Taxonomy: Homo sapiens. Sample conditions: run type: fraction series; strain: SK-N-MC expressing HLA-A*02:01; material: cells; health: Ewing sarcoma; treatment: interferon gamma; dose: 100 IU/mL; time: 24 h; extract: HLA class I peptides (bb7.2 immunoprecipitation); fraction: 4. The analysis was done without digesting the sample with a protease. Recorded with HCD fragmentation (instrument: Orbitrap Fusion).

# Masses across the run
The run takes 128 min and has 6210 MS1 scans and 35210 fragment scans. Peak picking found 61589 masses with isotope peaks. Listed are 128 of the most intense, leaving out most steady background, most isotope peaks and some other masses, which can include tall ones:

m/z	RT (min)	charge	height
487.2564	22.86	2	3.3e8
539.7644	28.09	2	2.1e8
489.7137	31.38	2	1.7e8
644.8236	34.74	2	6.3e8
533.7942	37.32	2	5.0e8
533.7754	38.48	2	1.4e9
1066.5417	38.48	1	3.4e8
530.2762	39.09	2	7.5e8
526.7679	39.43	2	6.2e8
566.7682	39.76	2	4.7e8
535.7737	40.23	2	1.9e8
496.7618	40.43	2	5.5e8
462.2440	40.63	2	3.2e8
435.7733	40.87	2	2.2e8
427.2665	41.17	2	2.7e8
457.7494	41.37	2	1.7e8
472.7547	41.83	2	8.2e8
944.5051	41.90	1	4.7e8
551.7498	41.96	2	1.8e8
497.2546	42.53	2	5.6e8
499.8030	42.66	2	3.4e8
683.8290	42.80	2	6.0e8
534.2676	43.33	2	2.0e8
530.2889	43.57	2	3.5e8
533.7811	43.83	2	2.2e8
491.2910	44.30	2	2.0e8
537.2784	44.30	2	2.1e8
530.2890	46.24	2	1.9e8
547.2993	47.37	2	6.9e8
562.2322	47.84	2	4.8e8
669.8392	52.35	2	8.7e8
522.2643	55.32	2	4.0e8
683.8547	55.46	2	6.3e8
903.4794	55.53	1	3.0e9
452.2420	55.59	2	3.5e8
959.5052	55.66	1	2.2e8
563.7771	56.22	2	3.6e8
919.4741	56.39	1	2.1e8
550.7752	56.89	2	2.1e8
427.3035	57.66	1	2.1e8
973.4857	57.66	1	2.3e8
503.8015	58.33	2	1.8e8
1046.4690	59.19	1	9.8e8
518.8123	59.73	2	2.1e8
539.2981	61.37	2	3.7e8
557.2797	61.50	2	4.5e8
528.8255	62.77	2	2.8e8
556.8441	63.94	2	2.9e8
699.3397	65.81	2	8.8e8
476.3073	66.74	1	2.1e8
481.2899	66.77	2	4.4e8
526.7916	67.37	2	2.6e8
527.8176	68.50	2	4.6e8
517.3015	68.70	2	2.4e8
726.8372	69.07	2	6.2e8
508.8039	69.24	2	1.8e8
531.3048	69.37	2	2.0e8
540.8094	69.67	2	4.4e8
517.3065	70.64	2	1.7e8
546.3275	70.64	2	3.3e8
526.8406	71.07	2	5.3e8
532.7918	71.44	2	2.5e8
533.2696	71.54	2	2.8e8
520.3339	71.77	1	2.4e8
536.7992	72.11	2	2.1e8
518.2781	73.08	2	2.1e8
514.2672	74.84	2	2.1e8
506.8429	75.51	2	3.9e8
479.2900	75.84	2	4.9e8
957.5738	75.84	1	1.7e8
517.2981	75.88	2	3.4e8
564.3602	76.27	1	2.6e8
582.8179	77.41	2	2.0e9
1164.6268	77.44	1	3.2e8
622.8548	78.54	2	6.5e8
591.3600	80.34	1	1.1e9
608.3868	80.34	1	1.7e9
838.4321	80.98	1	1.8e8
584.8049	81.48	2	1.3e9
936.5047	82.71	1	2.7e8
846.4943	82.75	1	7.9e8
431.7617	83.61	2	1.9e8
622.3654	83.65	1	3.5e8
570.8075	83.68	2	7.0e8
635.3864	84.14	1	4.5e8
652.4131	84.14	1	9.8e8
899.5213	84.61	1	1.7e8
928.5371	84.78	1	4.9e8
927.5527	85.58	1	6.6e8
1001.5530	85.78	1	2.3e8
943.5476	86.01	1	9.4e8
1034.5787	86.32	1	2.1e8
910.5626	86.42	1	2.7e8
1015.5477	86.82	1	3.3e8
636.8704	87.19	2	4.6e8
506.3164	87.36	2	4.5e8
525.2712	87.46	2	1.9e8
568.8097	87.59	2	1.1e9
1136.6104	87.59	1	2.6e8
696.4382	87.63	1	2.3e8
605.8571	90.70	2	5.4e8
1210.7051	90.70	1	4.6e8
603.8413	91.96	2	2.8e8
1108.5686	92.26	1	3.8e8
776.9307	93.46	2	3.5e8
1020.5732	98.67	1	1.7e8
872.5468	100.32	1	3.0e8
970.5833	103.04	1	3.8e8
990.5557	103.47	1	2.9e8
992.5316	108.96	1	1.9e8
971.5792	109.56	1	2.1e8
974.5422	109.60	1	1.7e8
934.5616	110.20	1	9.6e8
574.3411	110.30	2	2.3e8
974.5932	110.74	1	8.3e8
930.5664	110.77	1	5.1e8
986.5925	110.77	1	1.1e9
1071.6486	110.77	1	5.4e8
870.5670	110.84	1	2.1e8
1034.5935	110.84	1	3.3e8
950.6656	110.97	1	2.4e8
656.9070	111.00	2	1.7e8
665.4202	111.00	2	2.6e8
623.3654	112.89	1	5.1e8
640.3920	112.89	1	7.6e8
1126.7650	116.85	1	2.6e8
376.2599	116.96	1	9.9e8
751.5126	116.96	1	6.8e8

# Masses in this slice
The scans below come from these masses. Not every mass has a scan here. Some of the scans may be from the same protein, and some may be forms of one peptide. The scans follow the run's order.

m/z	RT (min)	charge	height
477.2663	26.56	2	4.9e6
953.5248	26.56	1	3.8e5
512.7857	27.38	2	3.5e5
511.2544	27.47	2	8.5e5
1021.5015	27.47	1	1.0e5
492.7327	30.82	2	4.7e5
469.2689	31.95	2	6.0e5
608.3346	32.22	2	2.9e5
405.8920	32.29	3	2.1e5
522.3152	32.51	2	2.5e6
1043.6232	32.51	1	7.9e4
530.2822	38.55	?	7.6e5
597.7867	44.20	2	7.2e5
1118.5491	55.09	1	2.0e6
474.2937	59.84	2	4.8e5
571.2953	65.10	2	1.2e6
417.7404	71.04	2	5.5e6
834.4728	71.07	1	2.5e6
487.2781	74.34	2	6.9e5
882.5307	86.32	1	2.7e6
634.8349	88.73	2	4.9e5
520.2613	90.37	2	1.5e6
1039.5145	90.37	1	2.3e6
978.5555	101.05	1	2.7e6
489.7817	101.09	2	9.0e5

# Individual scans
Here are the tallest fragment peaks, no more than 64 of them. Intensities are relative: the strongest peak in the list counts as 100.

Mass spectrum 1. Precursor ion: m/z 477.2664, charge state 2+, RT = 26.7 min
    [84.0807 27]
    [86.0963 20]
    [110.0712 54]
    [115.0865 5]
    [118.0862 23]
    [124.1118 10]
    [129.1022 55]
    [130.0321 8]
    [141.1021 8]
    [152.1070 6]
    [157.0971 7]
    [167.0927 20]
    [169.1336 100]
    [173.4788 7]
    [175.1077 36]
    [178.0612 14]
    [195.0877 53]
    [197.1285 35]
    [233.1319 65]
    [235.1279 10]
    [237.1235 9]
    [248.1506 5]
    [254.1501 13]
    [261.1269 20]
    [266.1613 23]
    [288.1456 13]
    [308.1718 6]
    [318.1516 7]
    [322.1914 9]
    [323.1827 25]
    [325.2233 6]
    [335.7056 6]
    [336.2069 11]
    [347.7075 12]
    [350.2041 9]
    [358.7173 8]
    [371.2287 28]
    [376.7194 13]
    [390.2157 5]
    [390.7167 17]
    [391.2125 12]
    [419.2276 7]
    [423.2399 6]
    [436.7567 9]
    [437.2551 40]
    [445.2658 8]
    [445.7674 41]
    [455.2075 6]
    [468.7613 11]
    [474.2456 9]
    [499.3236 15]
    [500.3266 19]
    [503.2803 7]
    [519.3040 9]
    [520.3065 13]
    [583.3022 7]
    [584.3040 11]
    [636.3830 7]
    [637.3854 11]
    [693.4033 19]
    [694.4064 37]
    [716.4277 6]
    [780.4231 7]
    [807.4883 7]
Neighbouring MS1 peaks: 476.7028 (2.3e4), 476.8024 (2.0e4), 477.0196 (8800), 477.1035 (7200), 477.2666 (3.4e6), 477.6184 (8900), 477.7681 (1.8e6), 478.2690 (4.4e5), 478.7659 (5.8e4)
Peptide matches:
- M[+15.9949]LGHKPVGV 99%
Fragment matches: 84.0807 = imm K-NH3 | 86.0963 = imm L/I | 110.0712 = imm H | 118.0862 = y1 | 157.0971 = y2-H2O | 175.1077 = y2 | 197.1285 = b2-CH4SO | 233.1319 = a2 | 254.1501 = b3-CH4SO | 261.1269 = b2 | 308.1718 = int LGH | 318.1516 = b3 | 323.1827 = int GHK | 325.2233 = int KPV | 371.2287 = y4 | 390.2157 = b7++ | 445.2658 = prec-CH4SO++ | 455.2075 = b4 | 499.3236 = y5 | 519.3040 = b5-CH4SO | 583.3022 = b5 | 636.3830 = y6 | 693.4033 = y7

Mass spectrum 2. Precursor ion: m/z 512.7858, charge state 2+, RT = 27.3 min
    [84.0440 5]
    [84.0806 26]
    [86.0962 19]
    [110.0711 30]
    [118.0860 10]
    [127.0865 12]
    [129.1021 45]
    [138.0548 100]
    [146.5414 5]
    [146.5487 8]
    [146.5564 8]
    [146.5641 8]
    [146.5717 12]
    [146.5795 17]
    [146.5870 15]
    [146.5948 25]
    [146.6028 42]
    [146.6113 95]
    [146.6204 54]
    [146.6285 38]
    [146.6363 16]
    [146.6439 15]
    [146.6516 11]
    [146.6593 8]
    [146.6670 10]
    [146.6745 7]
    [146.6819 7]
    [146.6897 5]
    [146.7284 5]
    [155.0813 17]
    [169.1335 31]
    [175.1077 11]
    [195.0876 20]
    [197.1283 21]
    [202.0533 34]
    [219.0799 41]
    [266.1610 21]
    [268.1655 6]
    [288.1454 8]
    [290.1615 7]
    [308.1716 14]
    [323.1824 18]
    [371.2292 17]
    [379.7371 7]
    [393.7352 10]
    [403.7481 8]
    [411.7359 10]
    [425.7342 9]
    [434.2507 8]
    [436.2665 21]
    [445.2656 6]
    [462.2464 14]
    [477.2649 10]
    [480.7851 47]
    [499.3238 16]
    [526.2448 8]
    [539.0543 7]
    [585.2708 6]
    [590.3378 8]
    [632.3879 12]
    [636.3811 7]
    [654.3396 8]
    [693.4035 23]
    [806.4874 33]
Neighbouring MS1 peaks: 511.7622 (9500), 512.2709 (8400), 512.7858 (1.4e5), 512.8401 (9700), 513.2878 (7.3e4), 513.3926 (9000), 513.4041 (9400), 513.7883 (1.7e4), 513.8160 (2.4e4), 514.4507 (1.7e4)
Against scan 1, the neutral mass is about 71.04 Da heavier. Recurring here: that scan's y1, y2, y4, y5, y6 and y7. Shifted by that mass, divided by the ion's charge: scan 1's b4 to 526.2448 (b5 here), b5 to 654.3396 (b6 here), b7++ to 425.7342 (b8++ here).
Peptide matches:
- AM[+15.9949]LGHKPVGV 99%
Fragment matches: 84.0806 = imm K-NH3 | 86.0962 = imm L/I | 110.0711 = imm H | 118.0860 = y1 | 155.0813 = b2-CH4SO | 175.1077 = y2 | 219.0799 = b2 | 268.1655 = b3-CH4SO | 308.1716 = int LGH | 323.1824 = int GHK | 371.2292 = y4 | 403.7481 = y8++ | 425.7342 = b8++ | 436.2665 = int LGHK | 445.2656 = y9-CH4SO++ | 462.2464 = b5-CH4SO | 477.2649 = y9++ | 480.7851 = prec-CH4SO++ | 499.3238 = y5 | 526.2448 = b5 | 590.3378 = b6-CH4SO | 636.3811 = y6 | 654.3396 = b6 | 693.4035 = y7 | 806.4874 = y8

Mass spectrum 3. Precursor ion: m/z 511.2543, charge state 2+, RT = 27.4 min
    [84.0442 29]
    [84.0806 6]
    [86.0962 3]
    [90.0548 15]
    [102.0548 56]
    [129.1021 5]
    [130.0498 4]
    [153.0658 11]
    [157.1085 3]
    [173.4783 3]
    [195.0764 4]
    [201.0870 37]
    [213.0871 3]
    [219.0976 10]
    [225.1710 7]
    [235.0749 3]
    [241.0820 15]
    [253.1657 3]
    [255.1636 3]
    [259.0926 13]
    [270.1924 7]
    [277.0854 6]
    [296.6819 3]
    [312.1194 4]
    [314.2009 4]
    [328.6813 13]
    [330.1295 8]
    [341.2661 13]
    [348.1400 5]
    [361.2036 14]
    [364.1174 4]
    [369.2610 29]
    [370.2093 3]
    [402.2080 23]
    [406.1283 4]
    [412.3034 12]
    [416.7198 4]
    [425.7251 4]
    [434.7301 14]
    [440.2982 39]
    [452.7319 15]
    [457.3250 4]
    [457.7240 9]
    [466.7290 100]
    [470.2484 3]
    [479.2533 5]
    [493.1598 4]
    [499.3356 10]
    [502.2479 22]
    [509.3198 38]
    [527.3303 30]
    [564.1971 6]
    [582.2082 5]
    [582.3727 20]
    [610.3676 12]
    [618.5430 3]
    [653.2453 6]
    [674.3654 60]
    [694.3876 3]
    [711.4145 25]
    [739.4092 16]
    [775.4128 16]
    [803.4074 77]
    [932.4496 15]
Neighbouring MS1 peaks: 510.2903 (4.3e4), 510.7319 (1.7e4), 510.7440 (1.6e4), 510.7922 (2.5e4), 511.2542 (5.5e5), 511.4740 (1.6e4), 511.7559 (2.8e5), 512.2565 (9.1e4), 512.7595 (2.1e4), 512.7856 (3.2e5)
Peptide matches:
- RLVASM[+15.9949]EEA 99%
Fragment matches: 84.0442 = imm E-H2O | 86.0962 = imm L/I | 90.0548 = y1 | 102.0548 = imm E | 201.0870 = y2-H2O | 219.0976 = y2 | 235.0749 = int SM[+15.9949] | 241.0820 = int EE-H2O | 253.1657 = b2-NH3 | 255.1636 = b5-H2O++ | 259.0926 = int EE | 270.1924 = b2 | 277.0854 = int M[+15.9949]E | 328.6813 = b6-H2O++ | 330.1295 = y3-H2O | 341.2661 = a3 | 348.1400 = y3 | 364.1174 = int SM[+15.9949]E | 369.2610 = b3 | 402.2080 = b7++ | 406.1283 = int M[+15.9949]EE | 412.3034 = a4 | 440.2982 = b4 | 457.7240 = b8-H2O++ | 466.7290 = b8++ | 479.2533 = prec-CH4SO++ | 493.1598 = int SM[+15.9949]EE | 499.3356 = a5 | 502.2479 = prec-H2O++ | 509.3198 = b5-H2O | 527.3303 = b5 | 564.1971 = y5-H2O | 582.2082 = y5 | 610.3676 = b6-CH4SO | 653.2453 = y6 | 674.3654 = b6 | 739.4092 = b7-CH4SO | 775.4128 = a7 | 803.4074 = b7 | 932.4496 = b8

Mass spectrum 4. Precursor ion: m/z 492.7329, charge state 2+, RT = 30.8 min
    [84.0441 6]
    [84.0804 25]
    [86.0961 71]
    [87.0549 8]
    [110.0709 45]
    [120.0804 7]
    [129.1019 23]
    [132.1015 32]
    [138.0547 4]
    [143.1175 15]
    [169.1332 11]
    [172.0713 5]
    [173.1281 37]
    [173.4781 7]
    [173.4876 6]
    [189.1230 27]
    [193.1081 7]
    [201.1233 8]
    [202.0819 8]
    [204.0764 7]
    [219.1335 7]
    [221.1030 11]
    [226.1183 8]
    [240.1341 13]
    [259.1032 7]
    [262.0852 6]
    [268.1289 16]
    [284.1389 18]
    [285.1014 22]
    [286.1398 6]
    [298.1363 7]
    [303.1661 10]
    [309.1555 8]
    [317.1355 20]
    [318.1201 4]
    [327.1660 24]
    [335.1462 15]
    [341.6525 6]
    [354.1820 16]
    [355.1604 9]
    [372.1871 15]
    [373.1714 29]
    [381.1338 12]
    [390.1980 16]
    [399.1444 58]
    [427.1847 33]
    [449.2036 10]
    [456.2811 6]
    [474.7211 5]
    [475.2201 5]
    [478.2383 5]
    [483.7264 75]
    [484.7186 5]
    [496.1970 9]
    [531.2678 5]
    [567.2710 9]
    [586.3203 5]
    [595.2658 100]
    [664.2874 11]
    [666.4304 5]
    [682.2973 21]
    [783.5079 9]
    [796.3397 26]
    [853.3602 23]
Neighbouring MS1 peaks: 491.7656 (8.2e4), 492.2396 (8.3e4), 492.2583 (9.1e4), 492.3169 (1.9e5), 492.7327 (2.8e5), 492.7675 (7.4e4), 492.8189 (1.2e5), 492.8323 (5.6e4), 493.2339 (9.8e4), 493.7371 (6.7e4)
Peptide matches:
- HM[+15.9949]NPVSNGL 99%
Fragment matches: 86.0961 = imm L/I | 87.0549 = imm N | 110.0709 = imm H | 132.1015 = y1 | 172.0713 = int NG | 189.1230 = y2 | 202.0819 = int SN | 221.1030 = b2-CH4SO | 259.1032 = int SNG | 262.0852 = int M[+15.9949]N | 285.1014 = b2 | 286.1398 = y3-NH3 | 298.1363 = b5++ | 303.1661 = y3 | 335.1462 = b3-CH4SO | 341.6525 = b6++ | 372.1871 = y4-H2O | 373.1714 = y4-NH3 | 381.1338 = b3-H2O | 390.1980 = y4 | 399.1444 = b3 | 427.1847 = b8++ | 483.7264 = prec-H2O++ | 496.1970 = b4 | 531.2678 = b5-CH4SO | 567.2710 = a5 | 586.3203 = y6 | 595.2658 = b5 | 664.2874 = b6-H2O | 682.2973 = b6 | 796.3397 = b7 | 853.3602 = b8

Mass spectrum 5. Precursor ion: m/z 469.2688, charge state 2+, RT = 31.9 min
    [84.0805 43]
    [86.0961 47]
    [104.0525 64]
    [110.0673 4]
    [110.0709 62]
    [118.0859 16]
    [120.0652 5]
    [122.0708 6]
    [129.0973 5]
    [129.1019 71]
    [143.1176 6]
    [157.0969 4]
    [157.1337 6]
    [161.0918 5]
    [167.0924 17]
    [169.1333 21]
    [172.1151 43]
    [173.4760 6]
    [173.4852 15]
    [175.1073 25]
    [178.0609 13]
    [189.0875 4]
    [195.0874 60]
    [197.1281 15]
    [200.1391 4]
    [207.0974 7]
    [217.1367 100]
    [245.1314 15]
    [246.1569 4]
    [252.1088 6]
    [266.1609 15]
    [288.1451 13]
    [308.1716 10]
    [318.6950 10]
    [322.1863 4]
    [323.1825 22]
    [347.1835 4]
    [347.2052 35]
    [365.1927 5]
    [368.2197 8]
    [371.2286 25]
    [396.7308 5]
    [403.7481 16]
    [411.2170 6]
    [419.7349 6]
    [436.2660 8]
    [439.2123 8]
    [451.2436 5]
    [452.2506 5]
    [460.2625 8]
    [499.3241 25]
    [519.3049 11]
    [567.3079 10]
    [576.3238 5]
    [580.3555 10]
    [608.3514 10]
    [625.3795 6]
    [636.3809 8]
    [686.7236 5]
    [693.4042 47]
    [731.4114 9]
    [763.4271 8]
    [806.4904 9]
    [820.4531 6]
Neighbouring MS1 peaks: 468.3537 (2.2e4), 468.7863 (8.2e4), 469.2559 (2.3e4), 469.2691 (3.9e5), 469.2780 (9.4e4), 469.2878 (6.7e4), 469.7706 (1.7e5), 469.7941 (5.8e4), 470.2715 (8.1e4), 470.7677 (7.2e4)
Relative to scan 1, the neutral mass is about 16.00 Da lighter. Recurring here: scan 1's y1, y2, y4, y5, y6 and y7. Shifted by that mass: that scan's b2 to 245.1314, b4 to 439.2123, b5 to 567.3079.
Peptide matches:
- MLGHKPVGV 99%
Fragment matches: 84.0805 = imm K-NH3 | 86.0961 = imm L/I | 104.0525 = imm M | 110.0709 = imm H | 118.0859 = y1 | 157.0969 = y2-H2O | 167.0924 = int GH-CO | 169.1333 = int PV-CO | 175.1073 = y2 | 195.0874 = int GH | 197.1281 = int PV | 217.1367 = a2 | 245.1314 = b2 | 266.1609 = int HK | 308.1716 = int LGH | 318.6950 = y6++ | 323.1825 = int GHK | 347.2052 = y7++ | 371.2286 = y4 | 403.7481 = y8++ | 411.2170 = a4 | 436.2660 = int LGHK | 439.2123 = b4 | 460.2625 = prec-H2O++ | 499.3241 = y5 | 567.3079 = b5 | 636.3809 = y6 | 693.4042 = y7 | 763.4271 = b7 | 806.4904 = y8 | 820.4531 = b8

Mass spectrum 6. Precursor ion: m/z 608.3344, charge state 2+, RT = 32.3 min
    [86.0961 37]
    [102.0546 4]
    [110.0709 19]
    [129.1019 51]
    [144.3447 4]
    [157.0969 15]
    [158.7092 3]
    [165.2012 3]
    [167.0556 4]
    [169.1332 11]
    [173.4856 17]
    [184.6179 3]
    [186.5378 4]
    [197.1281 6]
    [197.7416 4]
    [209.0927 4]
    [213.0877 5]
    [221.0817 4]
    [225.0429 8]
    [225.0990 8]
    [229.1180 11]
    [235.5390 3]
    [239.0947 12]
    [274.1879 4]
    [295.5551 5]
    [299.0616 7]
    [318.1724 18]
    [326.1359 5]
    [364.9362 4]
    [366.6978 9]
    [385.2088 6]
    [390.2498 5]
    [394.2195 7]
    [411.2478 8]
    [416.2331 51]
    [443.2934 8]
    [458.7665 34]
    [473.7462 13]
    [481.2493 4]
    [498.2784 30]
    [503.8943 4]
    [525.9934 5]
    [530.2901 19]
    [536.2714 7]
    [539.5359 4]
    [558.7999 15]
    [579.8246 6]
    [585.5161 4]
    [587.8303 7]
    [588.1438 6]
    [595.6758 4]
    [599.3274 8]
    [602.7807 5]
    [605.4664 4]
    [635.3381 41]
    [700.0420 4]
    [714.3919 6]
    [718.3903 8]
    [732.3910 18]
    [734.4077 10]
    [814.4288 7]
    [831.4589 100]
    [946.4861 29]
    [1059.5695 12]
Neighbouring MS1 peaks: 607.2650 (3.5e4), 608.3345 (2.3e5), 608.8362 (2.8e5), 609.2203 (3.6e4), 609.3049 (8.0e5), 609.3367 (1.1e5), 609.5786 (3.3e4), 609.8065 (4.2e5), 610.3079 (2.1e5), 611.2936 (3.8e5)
Peptide matches:
- GVIDPVHSHRV 99%
Fragment matches: 86.0961 = imm L/I | 110.0709 = imm H | 129.1019 = a2 | 157.0969 = b2 | 169.1332 = int PV-CO | 197.1281 = int PV | 213.0877 = int DP | 225.0990 = int HS | 229.1180 = int ID | 274.1879 = y2 | 318.1724 = y5++ | 385.2088 = b4 | 394.2195 = y3-NH3 | 411.2478 = y3 | 416.2331 = y7++ | 473.7462 = y8++ | 481.2493 = y4-NH3 | 498.2784 = y4 | 530.2901 = y9++ | 579.8246 = y10++ | 599.3274 = prec-H2O++ | 635.3381 = y5 | 718.3903 = b7 | 734.4077 = y6 | 814.4288 = y7-NH3 | 831.4589 = y7 | 946.4861 = y8 | 1059.5695 = y9

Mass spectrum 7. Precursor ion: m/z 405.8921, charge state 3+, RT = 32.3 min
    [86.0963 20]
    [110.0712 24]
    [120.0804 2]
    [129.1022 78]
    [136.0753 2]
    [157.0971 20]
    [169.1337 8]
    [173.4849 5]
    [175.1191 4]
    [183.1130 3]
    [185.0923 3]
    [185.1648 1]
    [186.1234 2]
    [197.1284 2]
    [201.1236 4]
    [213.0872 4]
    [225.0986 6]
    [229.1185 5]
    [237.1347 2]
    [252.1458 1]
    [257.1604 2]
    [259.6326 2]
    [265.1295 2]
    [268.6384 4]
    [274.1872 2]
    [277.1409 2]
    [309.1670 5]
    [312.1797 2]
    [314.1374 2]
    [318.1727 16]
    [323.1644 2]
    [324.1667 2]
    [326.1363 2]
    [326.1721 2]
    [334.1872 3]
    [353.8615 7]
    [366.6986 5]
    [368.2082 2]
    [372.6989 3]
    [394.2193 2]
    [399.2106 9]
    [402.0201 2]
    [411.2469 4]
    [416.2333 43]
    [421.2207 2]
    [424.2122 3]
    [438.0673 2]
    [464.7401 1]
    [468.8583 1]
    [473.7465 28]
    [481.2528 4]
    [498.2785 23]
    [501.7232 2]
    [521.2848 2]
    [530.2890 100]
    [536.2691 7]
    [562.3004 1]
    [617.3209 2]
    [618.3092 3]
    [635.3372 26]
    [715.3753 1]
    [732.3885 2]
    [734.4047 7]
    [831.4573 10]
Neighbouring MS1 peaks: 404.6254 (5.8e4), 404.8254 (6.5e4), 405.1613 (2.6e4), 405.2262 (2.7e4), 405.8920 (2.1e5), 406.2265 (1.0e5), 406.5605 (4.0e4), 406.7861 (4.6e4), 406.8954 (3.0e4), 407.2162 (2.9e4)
The same neutral mass as scan 6, at another charge and at about the same time. Shared peaks include that scan's y4, y5, y5++, y6, y7, y7++, y8++ and y9++.
Peptide matches:
- GVIDPVHSHRV 99%
Fragment matches: 86.0963 = imm L/I | 110.0712 = imm H | 129.1022 = a2 | 157.0971 = b2 | 169.1337 = int PV-CO | 185.0923 = int DP-CO | 197.1284 = int PV | 201.1236 = int ID-CO | 213.0872 = int DP | 225.0986 = int HS | 229.1185 = int ID | 237.1347 = int VH | 257.1604 = y2-NH3 | 274.1872 = y2 | 309.1670 = y5-H2O++ | 318.1727 = y5++ | 324.1667 = int VHS | 326.1721 = int IDP | 334.1872 = int PVH | 353.8615 = y9+++ | 394.2193 = y3-NH3 | 411.2469 = y3 | 416.2333 = y7++ | 421.2207 = int PVHS | 464.7401 = y8-H2O++ | 473.7465 = y8++ | 481.2528 = y4-NH3 | 498.2785 = y4 | 521.2848 = y9-H2O++ | 530.2890 = y9++ | 617.3209 = y5-H2O | 618.3092 = y5-NH3 | 635.3372 = y5 | 734.4047 = y6 | 831.4573 = y7

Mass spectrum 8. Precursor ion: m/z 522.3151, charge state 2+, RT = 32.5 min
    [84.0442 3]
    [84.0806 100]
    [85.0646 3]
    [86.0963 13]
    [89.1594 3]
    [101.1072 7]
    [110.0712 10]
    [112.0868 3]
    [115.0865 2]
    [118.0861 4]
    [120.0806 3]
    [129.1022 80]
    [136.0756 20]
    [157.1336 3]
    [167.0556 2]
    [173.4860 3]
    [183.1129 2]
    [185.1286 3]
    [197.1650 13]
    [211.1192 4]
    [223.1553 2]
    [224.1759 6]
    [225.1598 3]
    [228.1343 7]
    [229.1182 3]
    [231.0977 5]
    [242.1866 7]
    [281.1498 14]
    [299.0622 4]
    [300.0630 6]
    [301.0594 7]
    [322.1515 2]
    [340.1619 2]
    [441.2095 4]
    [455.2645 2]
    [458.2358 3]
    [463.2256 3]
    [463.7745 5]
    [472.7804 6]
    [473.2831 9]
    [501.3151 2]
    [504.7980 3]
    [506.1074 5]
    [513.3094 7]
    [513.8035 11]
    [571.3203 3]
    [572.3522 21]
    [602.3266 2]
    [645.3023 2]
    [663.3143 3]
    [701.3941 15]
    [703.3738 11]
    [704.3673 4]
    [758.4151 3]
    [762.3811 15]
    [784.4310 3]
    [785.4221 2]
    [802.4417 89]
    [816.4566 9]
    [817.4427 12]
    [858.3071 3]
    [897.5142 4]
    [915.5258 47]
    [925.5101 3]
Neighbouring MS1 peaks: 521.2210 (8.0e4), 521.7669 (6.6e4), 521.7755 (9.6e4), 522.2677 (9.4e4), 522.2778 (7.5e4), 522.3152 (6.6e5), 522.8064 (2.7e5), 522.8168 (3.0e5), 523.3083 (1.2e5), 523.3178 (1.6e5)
Peptide matches:
- KLTEARVQV 99%
Fragment matches: 84.0442 = imm E-H2O | 84.0806 = imm K-NH3 | 86.0963 = imm L/I | 101.1072 = a1 | 112.0868 = imm R-NH3 | 118.0861 = y1 | 224.1759 = b2-H2O | 225.1598 = b2-NH3 | 228.1343 = y2-H2O | 229.1182 = y2-NH3 | 242.1866 = b2 | 455.2645 = b8-NH3++ | 458.2358 = int TEAR | 463.7745 = b8++ | 501.3151 = y4 | 513.3094 = prec-H2O++ | 513.8035 = prec-NH3++ | 572.3522 = y5 | 701.3941 = y6 | 784.4310 = y7-H2O | 785.4221 = y7-NH3 | 802.4417 = y7 | 897.5142 = y8-H2O | 915.5258 = y8

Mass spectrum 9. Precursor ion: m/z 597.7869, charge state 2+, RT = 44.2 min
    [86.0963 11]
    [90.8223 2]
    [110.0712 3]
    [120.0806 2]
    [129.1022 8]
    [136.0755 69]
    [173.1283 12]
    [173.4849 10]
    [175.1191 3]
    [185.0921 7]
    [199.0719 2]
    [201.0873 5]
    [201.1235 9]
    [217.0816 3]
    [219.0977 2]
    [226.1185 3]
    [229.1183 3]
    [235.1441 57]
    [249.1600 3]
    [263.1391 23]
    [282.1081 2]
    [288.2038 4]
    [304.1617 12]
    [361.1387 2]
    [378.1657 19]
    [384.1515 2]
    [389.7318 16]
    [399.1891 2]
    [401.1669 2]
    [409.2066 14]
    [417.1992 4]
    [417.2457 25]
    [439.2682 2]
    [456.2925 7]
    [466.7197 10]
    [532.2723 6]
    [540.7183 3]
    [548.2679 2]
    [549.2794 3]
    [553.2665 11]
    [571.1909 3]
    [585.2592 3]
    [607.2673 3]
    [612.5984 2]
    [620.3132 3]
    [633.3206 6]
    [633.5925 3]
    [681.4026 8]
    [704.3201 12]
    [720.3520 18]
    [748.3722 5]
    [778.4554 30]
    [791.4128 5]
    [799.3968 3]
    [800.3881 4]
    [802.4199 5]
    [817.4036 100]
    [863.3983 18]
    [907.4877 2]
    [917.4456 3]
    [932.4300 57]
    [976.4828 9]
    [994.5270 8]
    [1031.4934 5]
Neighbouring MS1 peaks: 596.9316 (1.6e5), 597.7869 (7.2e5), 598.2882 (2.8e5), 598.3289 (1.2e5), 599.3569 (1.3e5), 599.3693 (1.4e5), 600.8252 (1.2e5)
Peptide matches:
- YVDPSTDERL 99%
Fragment matches: 86.0963 = imm L/I | 136.0755 = imm Y | 185.0921 = int PS | 199.0719 = int TD-H2O | 217.0816 = int TD | 235.1441 = a2 | 263.1391 = b2 | 288.2038 = y2 | 378.1657 = b3 | 399.1891 = int VDPS | 401.1669 = int DPST | 409.2066 = y7++ | 417.2457 = y3 | 466.7197 = y8++ | 532.2723 = y4 | 633.3206 = y5 | 720.3520 = y6 | 799.3968 = y7-H2O | 817.4036 = y7 | 932.4300 = y8 | 1031.4934 = y9

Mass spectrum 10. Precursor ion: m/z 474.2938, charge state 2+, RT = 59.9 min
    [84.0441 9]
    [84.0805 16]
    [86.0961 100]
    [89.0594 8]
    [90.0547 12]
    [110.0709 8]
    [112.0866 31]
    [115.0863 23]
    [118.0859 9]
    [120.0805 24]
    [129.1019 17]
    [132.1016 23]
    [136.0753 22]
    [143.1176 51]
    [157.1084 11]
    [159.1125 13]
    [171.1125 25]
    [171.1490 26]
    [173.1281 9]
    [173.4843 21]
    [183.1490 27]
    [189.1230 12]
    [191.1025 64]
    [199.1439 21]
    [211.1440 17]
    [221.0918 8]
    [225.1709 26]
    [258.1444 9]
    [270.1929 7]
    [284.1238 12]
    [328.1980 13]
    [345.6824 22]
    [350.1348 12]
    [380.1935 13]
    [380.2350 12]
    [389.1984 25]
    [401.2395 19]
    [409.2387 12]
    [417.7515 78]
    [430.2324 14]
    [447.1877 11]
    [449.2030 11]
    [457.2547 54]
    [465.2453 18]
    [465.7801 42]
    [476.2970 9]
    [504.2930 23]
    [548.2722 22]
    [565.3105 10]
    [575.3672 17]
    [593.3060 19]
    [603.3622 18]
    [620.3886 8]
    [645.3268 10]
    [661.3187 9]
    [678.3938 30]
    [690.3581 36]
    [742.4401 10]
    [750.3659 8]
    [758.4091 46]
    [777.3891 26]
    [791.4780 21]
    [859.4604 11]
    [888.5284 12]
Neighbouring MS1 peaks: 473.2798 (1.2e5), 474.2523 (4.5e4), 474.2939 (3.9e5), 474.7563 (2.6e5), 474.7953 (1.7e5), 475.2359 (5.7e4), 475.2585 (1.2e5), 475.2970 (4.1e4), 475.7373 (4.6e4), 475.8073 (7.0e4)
Peptide matches:
- RLFSVRGL 99%
Fragment matches: 86.0961 = imm L/I | 112.0866 = imm R-NH3 | 120.0805 = imm F | 132.1016 = y1 | 171.1125 = y2-H2O | 189.1230 = y2 | 270.1929 = b2 | 328.1980 = y3-NH3 | 380.2350 = b6++ | 465.7801 = prec-NH3++ | 476.2970 = a4 | 504.2930 = b4 | 575.3672 = a5 | 603.3622 = b5 | 678.3938 = y6 | 742.4401 = b6-NH3 | 791.4780 = y7

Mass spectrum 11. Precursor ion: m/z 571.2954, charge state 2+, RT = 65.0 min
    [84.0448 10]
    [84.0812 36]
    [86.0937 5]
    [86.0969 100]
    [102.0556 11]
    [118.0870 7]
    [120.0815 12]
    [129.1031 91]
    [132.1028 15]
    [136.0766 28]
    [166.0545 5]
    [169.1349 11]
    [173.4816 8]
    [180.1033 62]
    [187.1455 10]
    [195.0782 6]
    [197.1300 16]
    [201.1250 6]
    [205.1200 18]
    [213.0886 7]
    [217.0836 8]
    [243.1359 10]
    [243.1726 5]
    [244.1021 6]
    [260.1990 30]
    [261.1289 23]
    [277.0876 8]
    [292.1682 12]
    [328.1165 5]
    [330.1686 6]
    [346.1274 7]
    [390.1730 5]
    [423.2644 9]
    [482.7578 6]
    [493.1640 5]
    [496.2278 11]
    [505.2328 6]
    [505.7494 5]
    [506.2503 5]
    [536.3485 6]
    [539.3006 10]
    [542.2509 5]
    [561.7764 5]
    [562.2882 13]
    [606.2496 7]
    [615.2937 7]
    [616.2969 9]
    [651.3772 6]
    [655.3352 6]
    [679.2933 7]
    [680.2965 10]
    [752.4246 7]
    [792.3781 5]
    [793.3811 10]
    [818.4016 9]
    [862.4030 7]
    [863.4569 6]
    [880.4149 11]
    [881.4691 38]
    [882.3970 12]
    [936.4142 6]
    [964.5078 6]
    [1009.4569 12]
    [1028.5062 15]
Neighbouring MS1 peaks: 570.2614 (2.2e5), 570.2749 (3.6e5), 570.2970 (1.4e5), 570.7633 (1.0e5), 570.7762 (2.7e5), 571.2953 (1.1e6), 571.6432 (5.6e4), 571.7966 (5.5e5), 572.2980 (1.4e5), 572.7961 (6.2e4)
Peptide matches:
- LM[+15.9949]ETDLYKL 99%
Fragment matches: 84.0448 = imm E-H2O | 84.0812 = imm K-NH3 | 86.0969 = imm L/I | 102.0556 = imm E | 132.1028 = y1 | 136.0766 = imm Y | 197.1300 = b2-CH4SO | 243.1726 = y2-NH3 | 260.1990 = y2 | 261.1289 = b2 | 328.1165 = int ETD-H2O | 330.1686 = int TDL | 346.1274 = int ETD | 390.1730 = b3 | 423.2644 = y3 | 493.1640 = int M[+15.9949]ETD | 505.7494 = b8++ | 506.2503 = b8++ isotope | 536.3485 = y4 | 539.3006 = prec-CH4SO++ | 542.2509 = b5-CH4SO | 562.2882 = prec-H2O++ | 606.2496 = b5 | 651.3772 = y5 | 655.3352 = b6-CH4SO | 752.4246 = y6 | 818.4016 = b7-CH4SO | 863.4569 = y7-H2O | 881.4691 = y7 | 882.3970 = b7 | 964.5078 = y8-CH4SO | 1028.5062 = y8

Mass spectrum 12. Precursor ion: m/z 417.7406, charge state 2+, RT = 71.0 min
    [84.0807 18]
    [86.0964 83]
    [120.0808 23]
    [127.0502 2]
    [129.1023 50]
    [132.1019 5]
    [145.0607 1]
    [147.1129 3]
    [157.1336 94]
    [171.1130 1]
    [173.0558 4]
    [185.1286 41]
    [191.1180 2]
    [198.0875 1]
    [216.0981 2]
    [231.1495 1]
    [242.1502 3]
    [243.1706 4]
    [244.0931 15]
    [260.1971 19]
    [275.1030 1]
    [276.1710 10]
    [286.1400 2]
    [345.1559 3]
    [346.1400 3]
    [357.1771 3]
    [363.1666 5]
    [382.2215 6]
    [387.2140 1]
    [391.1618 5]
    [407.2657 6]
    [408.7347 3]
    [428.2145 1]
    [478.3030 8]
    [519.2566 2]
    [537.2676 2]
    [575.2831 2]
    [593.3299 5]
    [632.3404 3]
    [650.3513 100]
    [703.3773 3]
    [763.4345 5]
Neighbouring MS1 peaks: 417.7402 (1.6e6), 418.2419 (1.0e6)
Peptide matches:
- ALGDAFKL 98%
Fragment matches: 84.0807 = imm K-NH3 | 86.0964 = imm L/I | 120.0808 = imm F | 132.1019 = y1 | 145.0607 = int GD-CO | 157.1336 = a2 | 171.1130 = int LG | 173.0558 = int GD | 185.1286 = b2 | 242.1502 = b3 | 243.1706 = y2-NH3 | 244.0931 = int GDA | 260.1971 = y2 | 276.1710 = int FK | 286.1400 = int LGD | 357.1771 = b4 | 382.2215 = y7++ | 391.1618 = int GDAF | 407.2657 = y3 | 408.7347 = prec-H2O++ | 428.2145 = b5 | 478.3030 = y4 | 575.2831 = b6 | 593.3299 = y5 | 632.3404 = y6-H2O | 650.3513 = y6 | 703.3773 = b7 | 763.4345 = y7

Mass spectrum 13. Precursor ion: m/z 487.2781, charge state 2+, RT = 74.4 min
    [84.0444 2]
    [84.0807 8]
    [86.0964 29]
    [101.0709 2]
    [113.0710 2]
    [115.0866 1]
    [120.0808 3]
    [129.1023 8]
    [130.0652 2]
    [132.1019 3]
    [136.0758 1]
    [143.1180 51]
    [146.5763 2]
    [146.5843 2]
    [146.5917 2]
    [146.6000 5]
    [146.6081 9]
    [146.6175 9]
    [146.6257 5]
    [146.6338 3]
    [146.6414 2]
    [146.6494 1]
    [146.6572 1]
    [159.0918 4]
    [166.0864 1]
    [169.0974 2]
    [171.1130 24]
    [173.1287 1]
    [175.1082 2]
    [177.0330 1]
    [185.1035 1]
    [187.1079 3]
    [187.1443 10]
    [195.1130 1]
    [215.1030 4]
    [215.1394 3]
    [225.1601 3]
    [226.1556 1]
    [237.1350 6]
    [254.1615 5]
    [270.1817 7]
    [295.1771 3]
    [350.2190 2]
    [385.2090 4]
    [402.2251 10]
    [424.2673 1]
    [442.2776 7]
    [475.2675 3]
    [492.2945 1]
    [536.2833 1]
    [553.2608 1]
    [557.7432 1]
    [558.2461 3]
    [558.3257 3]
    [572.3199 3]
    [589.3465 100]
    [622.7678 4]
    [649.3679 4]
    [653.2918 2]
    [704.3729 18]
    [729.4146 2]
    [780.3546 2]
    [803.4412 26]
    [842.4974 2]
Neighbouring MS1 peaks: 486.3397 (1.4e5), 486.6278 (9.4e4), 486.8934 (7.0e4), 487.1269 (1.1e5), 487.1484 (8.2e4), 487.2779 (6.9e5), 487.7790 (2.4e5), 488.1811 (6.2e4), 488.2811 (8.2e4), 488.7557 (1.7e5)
Peptide matches:
- GIVDPRLGF 99%
Fragment matches: 86.0964 = imm L/I | 120.0808 = imm F | 143.1180 = a2 | 166.0864 = y1 | 171.1130 = b2 | 187.1079 = int VD-CO | 215.1030 = int VD | 254.1615 = int PR | 270.1817 = b3 | 295.1771 = y5++ | 385.2090 = b4 | 402.2251 = y7++ | 424.2673 = int PRLG | 475.2675 = y4-NH3 | 492.2945 = y4 | 572.3199 = y5-NH3 | 589.3465 = y5 | 704.3729 = y6 | 803.4412 = y7

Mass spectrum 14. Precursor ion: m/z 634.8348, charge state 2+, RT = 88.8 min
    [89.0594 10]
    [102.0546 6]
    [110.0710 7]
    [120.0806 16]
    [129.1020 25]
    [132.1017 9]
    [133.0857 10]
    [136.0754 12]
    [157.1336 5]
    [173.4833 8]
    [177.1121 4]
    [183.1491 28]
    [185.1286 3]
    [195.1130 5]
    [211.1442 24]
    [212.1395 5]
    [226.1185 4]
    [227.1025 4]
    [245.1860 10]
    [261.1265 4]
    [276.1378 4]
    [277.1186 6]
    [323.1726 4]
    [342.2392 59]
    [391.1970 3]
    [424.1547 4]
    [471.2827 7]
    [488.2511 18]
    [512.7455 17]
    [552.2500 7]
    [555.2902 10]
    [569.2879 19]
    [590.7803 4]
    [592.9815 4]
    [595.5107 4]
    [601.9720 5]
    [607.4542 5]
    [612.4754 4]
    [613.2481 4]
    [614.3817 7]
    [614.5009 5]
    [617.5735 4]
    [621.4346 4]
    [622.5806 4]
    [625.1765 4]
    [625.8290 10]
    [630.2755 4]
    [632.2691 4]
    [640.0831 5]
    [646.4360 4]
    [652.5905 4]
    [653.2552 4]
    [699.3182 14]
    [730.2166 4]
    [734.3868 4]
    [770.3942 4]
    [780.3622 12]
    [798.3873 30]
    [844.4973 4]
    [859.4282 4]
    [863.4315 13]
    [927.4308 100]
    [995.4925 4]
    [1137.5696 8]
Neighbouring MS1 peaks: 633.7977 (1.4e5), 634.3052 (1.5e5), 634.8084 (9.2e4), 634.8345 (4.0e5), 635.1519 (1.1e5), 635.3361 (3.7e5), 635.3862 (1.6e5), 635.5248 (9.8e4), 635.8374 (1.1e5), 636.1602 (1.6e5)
Peptide matches:
- KM[+15.9949]FEFVEPLL 99%
Fragment matches: 102.0546 = imm E | 120.0806 = imm F | 132.1017 = y1 | 183.1491 = int PL-CO | 211.1442 = int PL | 212.1395 = b2-CH4SO | 227.1025 = int EP | 245.1860 = y2 | 276.1378 = b2 | 277.1186 = int FE | 342.2392 = y3 | 424.1547 = int M[+15.9949]FE | 471.2827 = y4 | 488.2511 = b4-CH4SO | 512.7455 = b8++ | 552.2500 = b4 | 569.2879 = b9++ | 625.8290 = prec-H2O++ | 699.3182 = b5 | 734.3868 = b6-CH4SO | 770.3942 = a6 | 798.3873 = b6 | 863.4315 = b7-CH4SO | 927.4308 = b7 | 1137.5696 = b9

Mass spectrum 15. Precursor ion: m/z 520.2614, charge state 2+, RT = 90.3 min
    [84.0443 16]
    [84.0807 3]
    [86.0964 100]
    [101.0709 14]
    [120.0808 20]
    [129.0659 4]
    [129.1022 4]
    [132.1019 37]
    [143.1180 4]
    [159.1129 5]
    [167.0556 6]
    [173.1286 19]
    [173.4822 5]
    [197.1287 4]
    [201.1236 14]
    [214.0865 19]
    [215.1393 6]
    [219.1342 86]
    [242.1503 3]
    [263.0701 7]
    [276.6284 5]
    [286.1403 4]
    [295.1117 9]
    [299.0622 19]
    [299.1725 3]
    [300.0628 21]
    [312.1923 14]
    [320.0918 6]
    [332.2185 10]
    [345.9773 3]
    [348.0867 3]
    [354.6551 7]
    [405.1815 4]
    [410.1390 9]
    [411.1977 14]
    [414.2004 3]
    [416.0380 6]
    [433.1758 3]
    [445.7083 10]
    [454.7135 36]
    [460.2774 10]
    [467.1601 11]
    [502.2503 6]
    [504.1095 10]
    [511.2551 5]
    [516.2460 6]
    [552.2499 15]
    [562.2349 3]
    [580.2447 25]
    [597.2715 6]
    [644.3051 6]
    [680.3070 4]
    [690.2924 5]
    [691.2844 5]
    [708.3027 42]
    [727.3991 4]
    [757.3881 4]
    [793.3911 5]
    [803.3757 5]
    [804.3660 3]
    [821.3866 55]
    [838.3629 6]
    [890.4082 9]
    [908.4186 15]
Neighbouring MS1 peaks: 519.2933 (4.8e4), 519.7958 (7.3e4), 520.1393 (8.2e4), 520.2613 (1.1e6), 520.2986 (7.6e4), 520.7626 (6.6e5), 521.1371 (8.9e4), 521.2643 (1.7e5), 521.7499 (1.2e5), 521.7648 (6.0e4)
Peptide matches:
- FM[+15.9949]DGIQISL 99%
Fragment matches: 84.0443 = imm Q-NH3 | 86.0964 = imm L/I | 101.0709 = imm Q | 120.0808 = imm F | 132.1019 = y1 | 201.1236 = y2-H2O | 219.1342 = y2 | 242.1503 = int IQ | 263.0701 = int M[+15.9949]D | 286.1403 = int DGI | 295.1117 = b2 | 299.1725 = int GIQ | 320.0918 = int M[+15.9949]DG | 332.2185 = y3 | 410.1390 = b3 | 414.2004 = int DGIQ | 433.1758 = int M[+15.9949]DGI | 460.2774 = y4 | 467.1601 = b4 | 511.2551 = prec-H2O++ | 516.2460 = b5-CH4SO | 552.2499 = a5 | 562.2349 = b5-H2O | 580.2447 = b5 | 644.3051 = b6-CH4SO | 680.3070 = a6 | 690.2924 = b6-H2O | 708.3027 = b6 | 727.3991 = y7-H2O | 757.3881 = b7-CH4SO | 793.3911 = a7 | 803.3757 = b7-H2O | 804.3660 = b7-NH3 | 821.3866 = b7 | 890.4082 = b8-H2O | 908.4186 = b8

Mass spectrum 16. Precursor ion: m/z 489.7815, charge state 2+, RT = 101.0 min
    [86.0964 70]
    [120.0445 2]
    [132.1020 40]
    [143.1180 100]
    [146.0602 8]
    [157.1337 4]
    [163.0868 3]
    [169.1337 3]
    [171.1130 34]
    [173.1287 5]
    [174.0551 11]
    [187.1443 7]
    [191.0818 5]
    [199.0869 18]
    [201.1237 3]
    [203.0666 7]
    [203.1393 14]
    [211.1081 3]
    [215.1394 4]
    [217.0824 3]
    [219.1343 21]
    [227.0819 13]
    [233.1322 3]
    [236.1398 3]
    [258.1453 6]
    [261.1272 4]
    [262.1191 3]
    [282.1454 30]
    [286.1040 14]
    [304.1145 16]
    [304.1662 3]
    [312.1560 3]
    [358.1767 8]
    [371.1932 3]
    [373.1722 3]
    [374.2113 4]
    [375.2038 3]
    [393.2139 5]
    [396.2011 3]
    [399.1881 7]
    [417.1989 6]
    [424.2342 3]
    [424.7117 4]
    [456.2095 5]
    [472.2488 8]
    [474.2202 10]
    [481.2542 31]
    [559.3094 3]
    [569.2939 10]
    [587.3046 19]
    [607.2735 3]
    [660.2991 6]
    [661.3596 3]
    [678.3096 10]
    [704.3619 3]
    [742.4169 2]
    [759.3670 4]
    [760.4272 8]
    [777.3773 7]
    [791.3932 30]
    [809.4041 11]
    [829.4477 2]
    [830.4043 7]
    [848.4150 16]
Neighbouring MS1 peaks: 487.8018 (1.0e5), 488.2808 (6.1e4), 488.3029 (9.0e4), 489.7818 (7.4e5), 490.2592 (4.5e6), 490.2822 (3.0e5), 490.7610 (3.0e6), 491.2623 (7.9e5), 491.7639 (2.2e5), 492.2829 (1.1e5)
Peptide matches:
- M[+15.9949]LLSSLVSL 99%
Fragment matches: 86.0964 = imm L/I | 132.1020 = y1 | 201.1237 = y2-H2O | 219.1343 = y2 | 233.1322 = a2 | 261.1272 = b2 | 374.2113 = b3 | 661.3596 = b6 | 742.4169 = b7-H2O | 760.4272 = b7 | 829.4477 = b8-H2O

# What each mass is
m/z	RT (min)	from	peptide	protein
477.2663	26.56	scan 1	M[+15.9949]LGHKPVGV	MRGBP
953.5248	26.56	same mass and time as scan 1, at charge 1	M[+15.9949]LGHKPVGV	MRGBP
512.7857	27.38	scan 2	AM[+15.9949]LGHKPVGV	MRGBP
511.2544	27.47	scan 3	RLVASM[+15.9949]EEA	PLEC
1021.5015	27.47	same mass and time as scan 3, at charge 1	RLVASM[+15.9949]EEA	PLEC
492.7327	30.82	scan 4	HM[+15.9949]NPVSNGL	PAX7
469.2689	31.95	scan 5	MLGHKPVGV	MRGBP
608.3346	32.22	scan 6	GVIDPVHSHRV	PLEC (or a close relative)
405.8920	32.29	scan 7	GVIDPVHSHRV	PLEC (or a close relative)
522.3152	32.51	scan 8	KLTEARVQV	PAX7 (or a close relative)
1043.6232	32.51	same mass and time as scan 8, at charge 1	KLTEARVQV	PAX7 (or a close relative)
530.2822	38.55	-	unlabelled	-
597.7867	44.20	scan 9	YVDPSTDERL	PLEC
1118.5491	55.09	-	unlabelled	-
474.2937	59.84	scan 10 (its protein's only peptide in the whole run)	RLFSVRGL	SDE2 (rests on one peptide)
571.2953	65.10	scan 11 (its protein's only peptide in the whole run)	LM[+15.9949]ETDLYKL	MAPK1 (or a close relative) (rests on one peptide)
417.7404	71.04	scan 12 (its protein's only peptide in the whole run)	ALGDAFKL	CCDC71L (rests on one peptide)
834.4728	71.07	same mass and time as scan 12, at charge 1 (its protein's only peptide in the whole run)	ALGDAFKL	CCDC71L (rests on one peptide)
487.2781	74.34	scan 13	GIVDPRLGF	PLEC
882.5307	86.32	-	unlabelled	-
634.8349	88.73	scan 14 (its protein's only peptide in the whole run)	KM[+15.9949]FEFVEPLL	ARHGAP26 (rests on one peptide)
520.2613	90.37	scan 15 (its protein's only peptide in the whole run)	FM[+15.9949]DGIQISL	RHOH (rests on one peptide)
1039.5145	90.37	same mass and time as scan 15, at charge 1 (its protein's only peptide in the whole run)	FM[+15.9949]DGIQISL	RHOH (rests on one peptide)
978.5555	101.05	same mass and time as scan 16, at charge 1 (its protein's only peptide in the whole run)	M[+15.9949]LLSSLVSL	VKORC1 (rests on one peptide)
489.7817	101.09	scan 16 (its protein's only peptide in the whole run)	M[+15.9949]LLSSLVSL	VKORC1 (rests on one peptide)

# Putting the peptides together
- Scans 1, 2 and 5: 2 peptides of MRG/MORF4L-binding protein (MRGBP, Q9NV56). These scans cover residues 42-51 of its 204 residues.
- Scans 3, 6, 7, 9 and 13: 4 peptides of Plectin (PLEC, Q15149). These scans cover residues 2684-2692, 2951-2961, 3945-3953 and 3983-3992 of its 4684 residues. 1 of the peptides could also come from a close relative.
- Scans 4 and 8: 2 peptides of Paired box protein Pax-7 (PAX7, P23759). These scans cover residues 255-263 and 374-382 of its 505 residues. 1 of the peptides could also come from a close relative.